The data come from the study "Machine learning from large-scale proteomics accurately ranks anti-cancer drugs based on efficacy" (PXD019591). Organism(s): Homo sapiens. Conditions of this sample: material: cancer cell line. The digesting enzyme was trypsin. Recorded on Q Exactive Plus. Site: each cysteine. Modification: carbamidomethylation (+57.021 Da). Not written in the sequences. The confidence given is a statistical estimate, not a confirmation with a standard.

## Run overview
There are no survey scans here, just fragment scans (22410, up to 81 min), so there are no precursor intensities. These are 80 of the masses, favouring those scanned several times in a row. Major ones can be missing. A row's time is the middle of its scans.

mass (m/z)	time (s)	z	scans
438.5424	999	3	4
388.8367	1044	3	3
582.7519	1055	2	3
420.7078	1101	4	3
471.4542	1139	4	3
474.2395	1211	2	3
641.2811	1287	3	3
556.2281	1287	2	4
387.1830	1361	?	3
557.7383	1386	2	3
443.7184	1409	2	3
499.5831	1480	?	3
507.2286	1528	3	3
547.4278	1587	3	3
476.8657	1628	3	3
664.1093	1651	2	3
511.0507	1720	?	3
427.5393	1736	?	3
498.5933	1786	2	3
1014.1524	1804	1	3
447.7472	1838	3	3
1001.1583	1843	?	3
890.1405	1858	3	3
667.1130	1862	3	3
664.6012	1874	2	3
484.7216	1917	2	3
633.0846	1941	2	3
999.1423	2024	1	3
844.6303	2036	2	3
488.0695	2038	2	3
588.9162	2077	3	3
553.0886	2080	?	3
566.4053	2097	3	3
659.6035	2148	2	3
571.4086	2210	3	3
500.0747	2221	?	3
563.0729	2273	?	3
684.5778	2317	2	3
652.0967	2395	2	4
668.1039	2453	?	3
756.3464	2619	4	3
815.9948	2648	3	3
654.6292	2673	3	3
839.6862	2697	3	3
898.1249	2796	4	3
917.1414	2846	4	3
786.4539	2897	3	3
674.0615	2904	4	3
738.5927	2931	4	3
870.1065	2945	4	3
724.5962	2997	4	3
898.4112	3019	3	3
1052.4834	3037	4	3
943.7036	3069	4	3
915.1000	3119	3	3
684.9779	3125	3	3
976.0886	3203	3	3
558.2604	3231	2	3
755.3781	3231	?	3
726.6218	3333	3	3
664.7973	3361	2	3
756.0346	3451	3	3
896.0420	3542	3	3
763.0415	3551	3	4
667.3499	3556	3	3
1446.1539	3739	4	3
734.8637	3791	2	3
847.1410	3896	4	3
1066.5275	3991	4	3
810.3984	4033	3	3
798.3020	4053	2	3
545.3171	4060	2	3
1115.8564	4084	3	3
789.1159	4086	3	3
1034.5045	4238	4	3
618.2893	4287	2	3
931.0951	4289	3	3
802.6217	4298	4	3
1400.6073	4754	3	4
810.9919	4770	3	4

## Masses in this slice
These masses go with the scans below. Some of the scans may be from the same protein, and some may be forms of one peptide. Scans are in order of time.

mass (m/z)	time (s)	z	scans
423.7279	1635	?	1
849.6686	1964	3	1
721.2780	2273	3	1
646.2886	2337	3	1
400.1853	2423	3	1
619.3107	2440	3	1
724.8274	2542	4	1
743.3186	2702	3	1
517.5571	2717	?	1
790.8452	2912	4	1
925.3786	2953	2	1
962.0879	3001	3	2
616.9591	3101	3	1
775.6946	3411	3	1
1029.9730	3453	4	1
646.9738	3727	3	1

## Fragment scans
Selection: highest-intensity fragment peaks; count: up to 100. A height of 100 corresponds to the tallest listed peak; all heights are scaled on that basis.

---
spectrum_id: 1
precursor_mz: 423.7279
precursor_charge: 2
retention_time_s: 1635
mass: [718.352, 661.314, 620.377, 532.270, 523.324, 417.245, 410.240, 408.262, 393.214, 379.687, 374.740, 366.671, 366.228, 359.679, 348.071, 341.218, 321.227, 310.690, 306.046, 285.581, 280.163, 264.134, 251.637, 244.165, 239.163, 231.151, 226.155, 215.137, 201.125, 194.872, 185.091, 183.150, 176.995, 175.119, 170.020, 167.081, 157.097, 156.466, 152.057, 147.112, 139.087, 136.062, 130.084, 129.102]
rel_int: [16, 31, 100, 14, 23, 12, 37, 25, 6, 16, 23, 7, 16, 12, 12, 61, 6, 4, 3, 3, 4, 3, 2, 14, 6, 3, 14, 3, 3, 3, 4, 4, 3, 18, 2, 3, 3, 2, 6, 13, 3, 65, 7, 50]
First choice: KPLS(ph)PPK (0.99)
Fragment matches: 620.38 = y6-H3PO4, 341.22 = y3, 129.10 = y1-H2O, 410.24 = y4-H3PO4, 408.26 = b4-H3PO4, 523.32 = y5-H3PO4, 374.74 = precursor-H3PO4^2, 718.35 = y6, 244.17 = y2, 226.16 = b2, 147.11 = y1, 359.68 = y6^2, 130.08 = y1-NH3, 321.23 = b3-H2O, 310.69 = y6-H3PO4^2

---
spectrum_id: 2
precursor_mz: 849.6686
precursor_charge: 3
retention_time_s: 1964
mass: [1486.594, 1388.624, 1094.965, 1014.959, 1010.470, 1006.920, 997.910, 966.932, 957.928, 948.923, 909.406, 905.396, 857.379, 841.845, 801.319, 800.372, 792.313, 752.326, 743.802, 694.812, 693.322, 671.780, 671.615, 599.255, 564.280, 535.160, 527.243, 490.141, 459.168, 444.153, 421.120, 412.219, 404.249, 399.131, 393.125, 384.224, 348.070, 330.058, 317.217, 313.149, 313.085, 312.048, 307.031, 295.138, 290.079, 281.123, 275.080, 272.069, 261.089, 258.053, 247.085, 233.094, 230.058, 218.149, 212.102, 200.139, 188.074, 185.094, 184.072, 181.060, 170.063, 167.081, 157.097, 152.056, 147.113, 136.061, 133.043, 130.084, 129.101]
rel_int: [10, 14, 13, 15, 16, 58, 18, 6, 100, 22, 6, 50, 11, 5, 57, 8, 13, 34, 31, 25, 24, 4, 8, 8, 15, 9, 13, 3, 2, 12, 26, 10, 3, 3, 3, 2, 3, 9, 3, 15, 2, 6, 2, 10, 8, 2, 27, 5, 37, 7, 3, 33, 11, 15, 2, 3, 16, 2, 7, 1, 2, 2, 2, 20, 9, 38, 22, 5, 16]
First choice: MECNPSQVN(deam)GSRNS(ph)PDECSVAK (0.90)
Fragment matches: 957.93 = y18-H3PO4^2, 1006.92 = y18^2, 801.32 = y14^2, 905.40 = y8, 261.09 = b2, 752.33 = y14-H3PO4^2, 233.09 = a2, 743.80 = y13^2, 275.08 = int. CN, 421.12 = b3, 694.81 = y13-H3PO4^2, 693.32 = y6, 133.04 = Imm-C(cam), 997.91 = y18-H2O^2, 129.10 = y1-H2O, 218.15 = y2, 564.28 = y5, 313.15 = int. PSQ, 1014.96 = y19-H3PO4^2, 1388.62 = y13-H3PO4, 527.24 = int. PSQVN(deam), 792.31 = y14-H2O^2, 1094.97 = y20-H3PO4^2, 1486.59 = y13, 412.22 = int. PSQV, 295.14 = int. PSQ-H2O, 147.11 = y1, 535.16 = b4, 290.08 = int. EC, 909.41 = y17-H3PO4^2, 130.08 = y1-NH3, 841.85 = y15-H2O^2, 272.07 = int. EC-H2O, 671.78 = y11^2, 317.22 = y3, 200.14 = y2-H2O, 393.13 = a3, 247.09 = int. CN-CO, 404.25 = y4, 212.10 = int. NP

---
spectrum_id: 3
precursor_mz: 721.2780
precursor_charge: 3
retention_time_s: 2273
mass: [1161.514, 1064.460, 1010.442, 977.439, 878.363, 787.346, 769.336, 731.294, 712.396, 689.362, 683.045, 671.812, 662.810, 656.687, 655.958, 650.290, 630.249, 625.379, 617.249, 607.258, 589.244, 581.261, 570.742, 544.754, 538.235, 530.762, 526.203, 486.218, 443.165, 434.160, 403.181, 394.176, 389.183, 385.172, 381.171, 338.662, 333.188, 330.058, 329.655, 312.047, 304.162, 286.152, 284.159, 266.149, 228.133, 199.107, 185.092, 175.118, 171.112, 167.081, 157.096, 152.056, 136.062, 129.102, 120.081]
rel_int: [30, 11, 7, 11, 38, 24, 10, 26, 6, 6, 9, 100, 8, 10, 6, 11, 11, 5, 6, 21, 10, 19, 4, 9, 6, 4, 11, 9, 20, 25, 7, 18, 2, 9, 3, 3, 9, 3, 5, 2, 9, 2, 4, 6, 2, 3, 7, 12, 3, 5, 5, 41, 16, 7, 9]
First choice: unidentified

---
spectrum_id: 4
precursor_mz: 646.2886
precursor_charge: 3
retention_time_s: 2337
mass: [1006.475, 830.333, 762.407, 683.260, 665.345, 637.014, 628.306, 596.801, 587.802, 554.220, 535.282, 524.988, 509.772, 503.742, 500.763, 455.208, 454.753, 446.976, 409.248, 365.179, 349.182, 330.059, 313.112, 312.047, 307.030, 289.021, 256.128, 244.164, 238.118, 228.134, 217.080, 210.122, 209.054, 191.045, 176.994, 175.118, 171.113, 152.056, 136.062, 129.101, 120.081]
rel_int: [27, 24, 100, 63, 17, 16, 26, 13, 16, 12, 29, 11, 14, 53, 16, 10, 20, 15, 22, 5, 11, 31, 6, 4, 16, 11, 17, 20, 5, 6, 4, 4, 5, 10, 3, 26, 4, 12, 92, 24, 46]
First choice: HSEEAEFTPPLKCS(ph)PK (0.90)
Fragment matches: 683.26 = b6, 503.74 = y8^2, 120.08 = Imm-F, 1006.48 = y8, 830.33 = b7, 129.10 = y1-H2O, 244.16 = y2, 454.75 = y8-H3PO4^2, 554.22 = b5, 455.21 = y7^2

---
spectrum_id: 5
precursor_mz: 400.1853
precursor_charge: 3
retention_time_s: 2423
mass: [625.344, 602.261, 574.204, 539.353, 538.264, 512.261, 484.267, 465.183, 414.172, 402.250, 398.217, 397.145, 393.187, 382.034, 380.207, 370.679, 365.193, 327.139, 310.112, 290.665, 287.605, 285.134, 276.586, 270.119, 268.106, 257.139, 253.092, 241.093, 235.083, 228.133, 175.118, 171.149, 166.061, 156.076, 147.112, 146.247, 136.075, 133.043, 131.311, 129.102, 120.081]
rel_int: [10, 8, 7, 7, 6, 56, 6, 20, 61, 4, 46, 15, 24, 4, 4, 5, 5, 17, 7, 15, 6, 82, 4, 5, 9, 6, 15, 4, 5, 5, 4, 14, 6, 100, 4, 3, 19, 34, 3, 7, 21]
First choice: FHINLCSGNH (0.99)
Fragment matches: 156.08 = y1, 285.13 = b2, 414.17 = y4, 512.26 = b4, 398.22 = b3, 133.04 = Imm-C(cam), 393.19 = b6^2, 120.08 = Imm-F, 327.14 = y3, 253.09 = y2-NH3, 397.15 = y4-NH3, 625.34 = b5, 310.11 = y3-NH3, 574.20 = y5, 484.27 = a4, 257.14 = a2, 287.61 = y5^2, 228.13 = int. IN, 365.19 = int. HIN, 270.12 = y2, 380.21 = b3-H2O

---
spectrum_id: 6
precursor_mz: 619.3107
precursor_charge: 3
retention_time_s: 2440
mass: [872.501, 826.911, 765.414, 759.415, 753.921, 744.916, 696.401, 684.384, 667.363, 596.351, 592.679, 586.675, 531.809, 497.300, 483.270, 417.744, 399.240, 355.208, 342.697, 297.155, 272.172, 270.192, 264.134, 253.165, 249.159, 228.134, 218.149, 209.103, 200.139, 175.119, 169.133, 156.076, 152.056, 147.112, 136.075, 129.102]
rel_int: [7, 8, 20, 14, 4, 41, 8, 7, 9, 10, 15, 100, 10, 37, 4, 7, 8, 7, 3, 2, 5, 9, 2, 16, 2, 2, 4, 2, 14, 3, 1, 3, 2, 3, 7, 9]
First choice: no peptide assigned

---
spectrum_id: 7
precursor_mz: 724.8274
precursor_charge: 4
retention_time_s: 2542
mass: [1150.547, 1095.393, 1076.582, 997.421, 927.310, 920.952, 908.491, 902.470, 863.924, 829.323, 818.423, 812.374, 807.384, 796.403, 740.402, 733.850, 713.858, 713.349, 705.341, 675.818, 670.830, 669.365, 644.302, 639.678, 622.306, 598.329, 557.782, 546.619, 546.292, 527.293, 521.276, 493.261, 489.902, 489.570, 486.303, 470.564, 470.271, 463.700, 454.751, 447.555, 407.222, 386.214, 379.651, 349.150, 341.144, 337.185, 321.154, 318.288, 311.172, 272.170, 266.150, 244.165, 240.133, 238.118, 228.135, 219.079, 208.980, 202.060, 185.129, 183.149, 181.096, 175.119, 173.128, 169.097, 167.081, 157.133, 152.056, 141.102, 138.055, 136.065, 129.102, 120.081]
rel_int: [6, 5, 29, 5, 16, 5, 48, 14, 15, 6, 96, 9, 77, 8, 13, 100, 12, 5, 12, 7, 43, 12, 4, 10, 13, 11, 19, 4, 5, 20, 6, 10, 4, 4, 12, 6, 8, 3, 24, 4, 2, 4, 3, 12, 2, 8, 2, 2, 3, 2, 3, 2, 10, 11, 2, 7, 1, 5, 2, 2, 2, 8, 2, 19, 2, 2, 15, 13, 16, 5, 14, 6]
First choice: AM(ox)KPPGGESSNLFGS(ph)PEEATPSSRPNR (0.99)
Fragment matches: 733.85 = y14-H3PO4^2, 807.38 = y15-H3PO4^2, 670.83 = y12^2, 557.78 = y10^2, 863.92 = y16-H3PO4^2, 622.31 = y11^2, 705.34 = y13-H3PO4^2, 493.26 = y9^2, 796.40 = y7-NH3, 175.12 = y1, 219.08 = b2, 120.08 = Imm-F, 920.95 = y17-H3PO4^2, 386.21 = y3, 447.56 = y12^3, 407.22 = y7^2, 341.14 = int. PGGE

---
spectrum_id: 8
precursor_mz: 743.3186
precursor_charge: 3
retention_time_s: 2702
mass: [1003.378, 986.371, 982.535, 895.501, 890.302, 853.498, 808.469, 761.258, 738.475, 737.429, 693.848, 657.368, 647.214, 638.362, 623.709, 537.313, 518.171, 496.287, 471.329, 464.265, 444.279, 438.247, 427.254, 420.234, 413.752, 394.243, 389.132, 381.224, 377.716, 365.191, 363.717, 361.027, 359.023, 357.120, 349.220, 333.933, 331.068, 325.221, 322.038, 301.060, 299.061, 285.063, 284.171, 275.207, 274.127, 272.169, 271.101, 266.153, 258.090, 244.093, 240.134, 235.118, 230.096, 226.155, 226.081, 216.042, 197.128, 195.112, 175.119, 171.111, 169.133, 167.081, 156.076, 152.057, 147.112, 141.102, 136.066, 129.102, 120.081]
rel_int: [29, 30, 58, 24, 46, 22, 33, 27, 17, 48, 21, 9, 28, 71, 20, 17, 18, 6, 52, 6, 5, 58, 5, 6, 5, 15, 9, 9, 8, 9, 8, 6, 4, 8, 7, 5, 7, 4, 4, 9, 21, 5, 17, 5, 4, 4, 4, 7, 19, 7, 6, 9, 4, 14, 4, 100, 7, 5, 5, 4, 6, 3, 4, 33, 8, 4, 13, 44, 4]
First choice: PCMEENELY(ph)SSAVTVGPHK (0.98)
Fragment matches: 216.04 = Imm-Y(ph), 638.36 = y6, 982.54 = y10, 438.25 = y4, 737.43 = y7, 890.30 = b7, 129.10 = y1-H2O, 808.47 = y8, 986.37 = b8-NH3, 1003.38 = b8, 647.21 = b5, 761.26 = b6, 895.50 = y9, 258.09 = b2, 518.17 = b4, 537.31 = y5, 284.17 = y2, 381.22 = y3, 389.13 = b3, 235.12 = int. PH, 147.11 = y1, 357.12 = int. LY(ph), 331.07 = int. Y(ph)S, 244.09 = int. EN, 420.23 = y4-H2O, 171.11 = int. AV, 226.08 = int. EN-H2O, 230.10 = a2

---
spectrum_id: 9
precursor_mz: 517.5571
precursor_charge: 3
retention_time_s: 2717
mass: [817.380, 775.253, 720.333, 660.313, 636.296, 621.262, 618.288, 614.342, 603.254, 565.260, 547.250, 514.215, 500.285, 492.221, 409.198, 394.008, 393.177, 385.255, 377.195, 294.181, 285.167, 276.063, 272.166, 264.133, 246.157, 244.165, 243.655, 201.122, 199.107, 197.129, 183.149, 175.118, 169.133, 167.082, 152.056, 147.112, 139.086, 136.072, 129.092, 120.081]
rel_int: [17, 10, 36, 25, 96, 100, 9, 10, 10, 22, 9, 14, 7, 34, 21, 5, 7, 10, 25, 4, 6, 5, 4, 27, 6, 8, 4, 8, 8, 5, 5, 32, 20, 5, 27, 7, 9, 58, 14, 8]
First choice: S(ph)PPETAAPVEDMAR (0.99)
Fragment matches: 621.26 = y5, 636.30 = b7-H3PO4, 720.33 = y6, 492.22 = y4, 175.12 = y1, 264.13 = b3-H3PO4, 377.20 = y3, 565.26 = b6-H3PO4, 409.20 = y7^2, 169.13 = int. PV-CO, 817.38 = y7, 603.25 = y5-H2O, 393.18 = b4-H3PO4, 246.16 = y2, 167.08 = b2-H3PO4, 197.13 = int. PV

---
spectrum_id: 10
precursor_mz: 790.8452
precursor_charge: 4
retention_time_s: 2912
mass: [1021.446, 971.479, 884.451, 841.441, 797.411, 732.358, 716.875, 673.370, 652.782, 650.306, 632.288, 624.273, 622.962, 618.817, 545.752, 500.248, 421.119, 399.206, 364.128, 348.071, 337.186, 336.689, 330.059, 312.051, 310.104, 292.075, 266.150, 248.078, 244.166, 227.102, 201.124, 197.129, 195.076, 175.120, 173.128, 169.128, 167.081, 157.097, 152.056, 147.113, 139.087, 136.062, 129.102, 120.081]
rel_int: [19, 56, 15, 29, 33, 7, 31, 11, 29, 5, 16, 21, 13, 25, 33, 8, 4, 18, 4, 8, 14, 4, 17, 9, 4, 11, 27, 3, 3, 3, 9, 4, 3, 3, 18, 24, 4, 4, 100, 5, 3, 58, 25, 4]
First choice: SLGYHGSSYS(ph)PEGVEPVS(ph)PVSSPSLTHDK (0.45) or SLGYHGS(ph)SYSPEGVEPVS(ph)PVSSPSLTHDK (0.20) or SLGYHGSS(ph)YSPEGVEPVS(ph)PVSSPSLTHDK (0.20)
Fragment matches under the best match: 971.48 = y9, 797.41 = y7, 716.88 = y14-H3PO4^2, 652.78 = b13-H3PO4^2, 129.10 = y1-H2O, 618.82 = y12-H3PO4^2, 624.27 = b12-H3PO4^2, 1021.45 = b10-H3PO4, 173.13 = a2, 884.45 = y8, 201.12 = b2, 500.25 = y4, 147.11 = y1, 364.13 = int. PVS(ph)

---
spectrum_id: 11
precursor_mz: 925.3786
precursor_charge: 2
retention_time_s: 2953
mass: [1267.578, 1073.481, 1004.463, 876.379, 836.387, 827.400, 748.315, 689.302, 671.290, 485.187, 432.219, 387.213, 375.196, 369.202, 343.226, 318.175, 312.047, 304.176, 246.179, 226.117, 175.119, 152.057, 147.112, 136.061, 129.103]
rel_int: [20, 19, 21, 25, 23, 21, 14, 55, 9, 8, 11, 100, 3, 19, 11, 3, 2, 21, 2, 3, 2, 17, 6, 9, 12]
First choice: RFT(ph)PPS(ph)PAFPCGGGGGK (0.99)
Fragment matches: 387.21 = b3-H3PO4, 689.30 = y8, 876.38 = precursor-H3PO4^2, 836.39 = y9, 1004.46 = y11, 304.18 = b2, 1267.58 = y14-H3PO4, 1073.48 = y12-H3PO4, 748.32 = b6-H3PO4, 129.10 = y1-H2O, 432.22 = y6, 485.19 = b3, 147.11 = y1, 318.18 = y4, 375.20 = y5

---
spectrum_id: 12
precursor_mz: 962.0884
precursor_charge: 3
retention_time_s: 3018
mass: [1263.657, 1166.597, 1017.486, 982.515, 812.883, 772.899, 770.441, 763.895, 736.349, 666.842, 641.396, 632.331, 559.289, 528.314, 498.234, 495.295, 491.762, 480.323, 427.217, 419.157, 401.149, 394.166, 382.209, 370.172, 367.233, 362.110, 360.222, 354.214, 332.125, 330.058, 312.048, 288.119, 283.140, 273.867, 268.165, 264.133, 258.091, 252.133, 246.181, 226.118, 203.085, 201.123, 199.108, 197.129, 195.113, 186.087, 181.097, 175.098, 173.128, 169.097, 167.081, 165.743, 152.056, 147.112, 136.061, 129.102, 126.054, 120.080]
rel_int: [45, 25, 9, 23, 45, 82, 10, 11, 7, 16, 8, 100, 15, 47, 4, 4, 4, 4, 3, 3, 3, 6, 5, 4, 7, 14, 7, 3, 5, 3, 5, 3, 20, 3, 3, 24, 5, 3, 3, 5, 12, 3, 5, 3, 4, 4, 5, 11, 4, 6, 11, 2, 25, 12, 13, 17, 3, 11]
First choice: MAESPCSPSGQQPPS(ph)PPSPDELPANVK (0.85) or MAESPCS(ph)PSGQQPPSPPSPDELPANVK (0.10)
Fragment matches under the best match: 632.33 = y12^2, 528.31 = y5, 1263.66 = y12, 812.88 = y15^2, 1166.60 = y11, 982.52 = y9, 283.14 = int. PAN, 129.10 = y1-H2O, 666.84 = y13-H3PO4^2, 362.11 = int. PPS(ph), 147.11 = y1, 203.09 = b2, 763.90 = y15-H3PO4^2, 770.44 = y7, 641.40 = y6, 360.22 = y3, 169.10 = int. PA, 332.13 = b3, 382.21 = int. PANV, 226.12 = int. QP, 258.09 = int. PC, 491.76 = y9^2, 370.17 = int. PSGQ, 195.11 = int. PP, 186.09 = int. GQ, 288.12 = int. AES, 401.15 = b4-H2O, 419.16 = b4, 246.18 = y2

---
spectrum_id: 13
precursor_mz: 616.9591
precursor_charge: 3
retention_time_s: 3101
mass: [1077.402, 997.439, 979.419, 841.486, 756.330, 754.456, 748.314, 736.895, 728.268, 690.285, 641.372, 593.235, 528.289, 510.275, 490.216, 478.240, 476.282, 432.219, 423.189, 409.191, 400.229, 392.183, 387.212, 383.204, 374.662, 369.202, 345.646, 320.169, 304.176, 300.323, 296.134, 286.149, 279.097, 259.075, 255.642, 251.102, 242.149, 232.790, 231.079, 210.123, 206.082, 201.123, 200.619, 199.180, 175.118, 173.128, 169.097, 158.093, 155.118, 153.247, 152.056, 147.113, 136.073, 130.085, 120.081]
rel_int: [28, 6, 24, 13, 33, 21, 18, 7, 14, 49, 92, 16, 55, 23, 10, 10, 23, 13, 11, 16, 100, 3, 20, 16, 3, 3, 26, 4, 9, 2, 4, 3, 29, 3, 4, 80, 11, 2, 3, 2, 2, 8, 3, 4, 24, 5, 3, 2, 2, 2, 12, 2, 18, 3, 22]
First choice: DYASHLS(ph)PGSIIQPQR (0.95)
Fragment matches: 400.23 = y3, 641.37 = y5, 251.10 = a2, 528.29 = y4, 756.33 = b7-H3PO4, 279.10 = b2, 1077.40 = b10-H2O, 175.12 = y1, 510.28 = y4-H2O, 754.46 = y6, 383.20 = y3-NH3, 841.49 = y7, 242.15 = int. IQ, 201.12 = int. SI, 736.90 = y14-H3PO4^2, 997.44 = b10-H3PO4, 173.13 = int. SI-CO, 296.13 = int. ASH, 200.62 = y3^2, 286.15 = y2-NH3, 158.09 = y1-NH3

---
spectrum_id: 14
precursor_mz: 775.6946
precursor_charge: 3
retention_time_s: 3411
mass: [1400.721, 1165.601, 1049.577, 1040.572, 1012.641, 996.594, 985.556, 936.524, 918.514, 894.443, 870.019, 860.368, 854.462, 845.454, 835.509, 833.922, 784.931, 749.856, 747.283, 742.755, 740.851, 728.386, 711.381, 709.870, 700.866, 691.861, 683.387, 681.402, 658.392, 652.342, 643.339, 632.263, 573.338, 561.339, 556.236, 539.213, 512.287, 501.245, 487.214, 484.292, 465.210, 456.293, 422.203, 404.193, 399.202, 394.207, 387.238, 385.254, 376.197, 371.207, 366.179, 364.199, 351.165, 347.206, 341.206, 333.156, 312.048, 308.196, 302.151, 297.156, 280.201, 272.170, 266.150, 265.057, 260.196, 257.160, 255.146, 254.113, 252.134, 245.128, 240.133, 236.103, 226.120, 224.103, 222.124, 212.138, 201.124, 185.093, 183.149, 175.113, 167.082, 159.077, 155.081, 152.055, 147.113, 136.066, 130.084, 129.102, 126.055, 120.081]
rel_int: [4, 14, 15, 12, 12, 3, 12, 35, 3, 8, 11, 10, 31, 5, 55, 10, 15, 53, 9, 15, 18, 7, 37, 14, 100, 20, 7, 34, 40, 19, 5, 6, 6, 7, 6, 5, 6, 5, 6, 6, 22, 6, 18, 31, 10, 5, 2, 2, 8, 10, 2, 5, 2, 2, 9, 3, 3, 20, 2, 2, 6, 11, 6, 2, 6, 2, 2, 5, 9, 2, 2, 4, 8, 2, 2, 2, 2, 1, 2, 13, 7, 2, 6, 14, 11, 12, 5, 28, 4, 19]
First choice: SS(ph)PPAPPLPPGSGS(ph)PGTPQALPR (0.60) or S(ph)SPPAPPLPPGSGS(ph)PGTPQALPR (0.20) or SS(ph)PPAPPLPPGS(ph)GSPGTPQALPR (0.05)
Fragment matches under the best match: 700.87 = y15-H3PO4^2, 749.86 = y15^2, 936.52 = y9, 681.40 = y6, 854.46 = y18-H3PO4^2, 308.20 = int. PPL, 652.34 = y14-H3PO4^2, 740.85 = y15-H2O^2, 422.20 = b5-H3PO4, 272.17 = y2, 252.13 = int. PPG, 341.21 = y6^2, 894.44 = y18-H2O^2, 573.34 = int. PPAPPL, 456.29 = y4, 266.15 = int. PPA, 254.11 = b3-H3PO4, 1400.72 = y15-H3PO4, 918.51 = y9-H2O, 255.15 = y2-NH3, 351.17 = b4-H3PO4, 297.16 = int. PQA, 385.25 = y3

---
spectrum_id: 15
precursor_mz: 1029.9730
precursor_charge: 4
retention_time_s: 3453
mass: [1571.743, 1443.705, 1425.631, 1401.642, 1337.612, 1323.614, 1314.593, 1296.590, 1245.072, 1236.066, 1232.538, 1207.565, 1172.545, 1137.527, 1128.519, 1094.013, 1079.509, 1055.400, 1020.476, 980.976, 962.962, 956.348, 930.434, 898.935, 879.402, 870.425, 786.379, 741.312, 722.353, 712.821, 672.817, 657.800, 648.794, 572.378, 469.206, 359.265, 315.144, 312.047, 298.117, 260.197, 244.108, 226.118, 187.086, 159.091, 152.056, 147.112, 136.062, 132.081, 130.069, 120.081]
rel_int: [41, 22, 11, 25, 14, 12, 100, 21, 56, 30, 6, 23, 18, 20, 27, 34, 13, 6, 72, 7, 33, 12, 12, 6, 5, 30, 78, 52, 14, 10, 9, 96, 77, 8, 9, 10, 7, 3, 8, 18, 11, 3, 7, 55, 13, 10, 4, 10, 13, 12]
First choice: (pyro)-QATADRDPAGLQHVQPAGQDFSASGWQPGTEY(ph)DNVVLK (0.98)
Fragment matches: 1314.59 = y11, 657.80 = y11^2, 786.38 = b15^2, 648.79 = y11-H2O^2, 1020.48 = b20^2, 1245.07 = b25^2, 159.09 = Imm-W, 741.31 = b7, 1571.74 = b15, 1094.01 = b21^2, 962.96 = b19^2, 1236.07 = b25-H2O^2, 870.43 = b17^2, 1128.52 = b22-H2O^2, 1207.57 = b12, 1443.71 = b14, 1296.59 = y11-H2O, 1137.53 = b22^2, 260.20 = y2, 722.35 = b14^2, 1079.51 = b11, 930.43 = y7, 120.08 = Imm-F, 244.11 = int. GW, 1425.63 = y12-NH3, 147.11 = y1, 359.27 = y3, 712.82 = y12-H2O^2, 469.21 = int. PAGQD, 672.82 = b13^2, 572.38 = y5, 315.14 = int. WQ, 898.94 = b18^2, 226.12 = int. QP

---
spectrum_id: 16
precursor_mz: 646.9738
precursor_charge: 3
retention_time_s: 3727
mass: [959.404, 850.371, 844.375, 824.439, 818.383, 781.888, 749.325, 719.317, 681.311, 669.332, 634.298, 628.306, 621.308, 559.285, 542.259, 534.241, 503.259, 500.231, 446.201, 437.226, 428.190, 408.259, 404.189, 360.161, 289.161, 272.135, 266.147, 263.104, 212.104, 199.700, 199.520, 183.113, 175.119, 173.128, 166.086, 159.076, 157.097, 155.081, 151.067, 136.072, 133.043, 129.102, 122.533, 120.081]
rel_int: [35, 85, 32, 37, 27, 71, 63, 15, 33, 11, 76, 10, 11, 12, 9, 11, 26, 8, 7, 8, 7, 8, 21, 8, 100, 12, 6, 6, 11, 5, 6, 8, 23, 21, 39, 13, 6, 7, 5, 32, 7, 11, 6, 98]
First choice: NPSFICVATVTDMVDNR (0.99)
Fragment matches: 289.16 = y2, 120.08 = Imm-F, 850.37 = y7, 634.30 = y5, 749.33 = y6, 818.38 = b7, 503.26 = y4, 175.12 = y1, 404.19 = y3, 719.32 = b6, 272.14 = y2-NH3, 559.29 = b5, 212.10 = b2, 542.26 = b5-NH3, 428.19 = b4-H2O, 446.20 = b4, 133.04 = Imm-C(cam)

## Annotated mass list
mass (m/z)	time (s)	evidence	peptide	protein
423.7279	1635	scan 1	KPLS(ph)PPK	PRDM2
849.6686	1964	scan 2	MECNPSQVN(deam)GSRNS(ph)PDECSVAK	ERG
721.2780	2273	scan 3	unassigned	-
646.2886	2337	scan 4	HSEEAEFTPPLKCS(ph)PK	POLR1F
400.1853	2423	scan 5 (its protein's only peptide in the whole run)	FHINLCSGNH	LGALS9 (rests on one peptide)
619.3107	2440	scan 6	unassigned	-
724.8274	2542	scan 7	AM(ox)KPPGGESSNLFGS(ph)PEEATPSSRPNR	JPT2
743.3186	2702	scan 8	PCMEENELY(ph)SSAVTVGPHK	DOK2
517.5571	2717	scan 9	S(ph)PPETAAPVEDMAR	SH3BP1 (or a close relative)
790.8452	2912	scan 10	SLGYHGSSYS(ph)PEGVEPVS(ph)PVSSPSLTHDK (site uncertain)	NCOR2
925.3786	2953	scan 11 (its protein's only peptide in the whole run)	RFT(ph)PPS(ph)PAFPCGGGGGK	RUNX3 (rests on one peptide)
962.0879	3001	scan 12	MAESPCSPSGQQPPS(ph)PPSPDELPANVK (site uncertain)	SCRIB
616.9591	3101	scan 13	DYASHLS(ph)PGSIIQPQR	NCOR2
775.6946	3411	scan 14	SS(ph)PPAPPLPPGSGS(ph)PGTPQALPR (site uncertain)	SH3BP1
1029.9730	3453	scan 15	(pyro)-QATADRDPAGLQHVQPAGQDFSASGWQPGTEY(ph)DNVVLK	DOK2
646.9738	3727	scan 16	NPSFICVATVTDMVDNR	L3MBTL3

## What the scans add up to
- Scans 8 and 15: 2 peptides of Docking protein 2 (DOK2, O60496). These scans cover residues 131-149 and 371-408 of its 412 residues.
- Scans 9 and 14: 2 peptides of SH3 domain-binding protein 1 (SH3BP1, Q9Y3L3). These scans cover residues 550-563 and 585-607 of its 701 residues. 1 of the peptides could also come from a close relative.
- Scans 10 and 13: 2 peptides of Nuclear receptor corepressor 2 (NCOR2, Q9Y618). These scans cover residues 48-63 and 2037-2065 of its 2514 residues.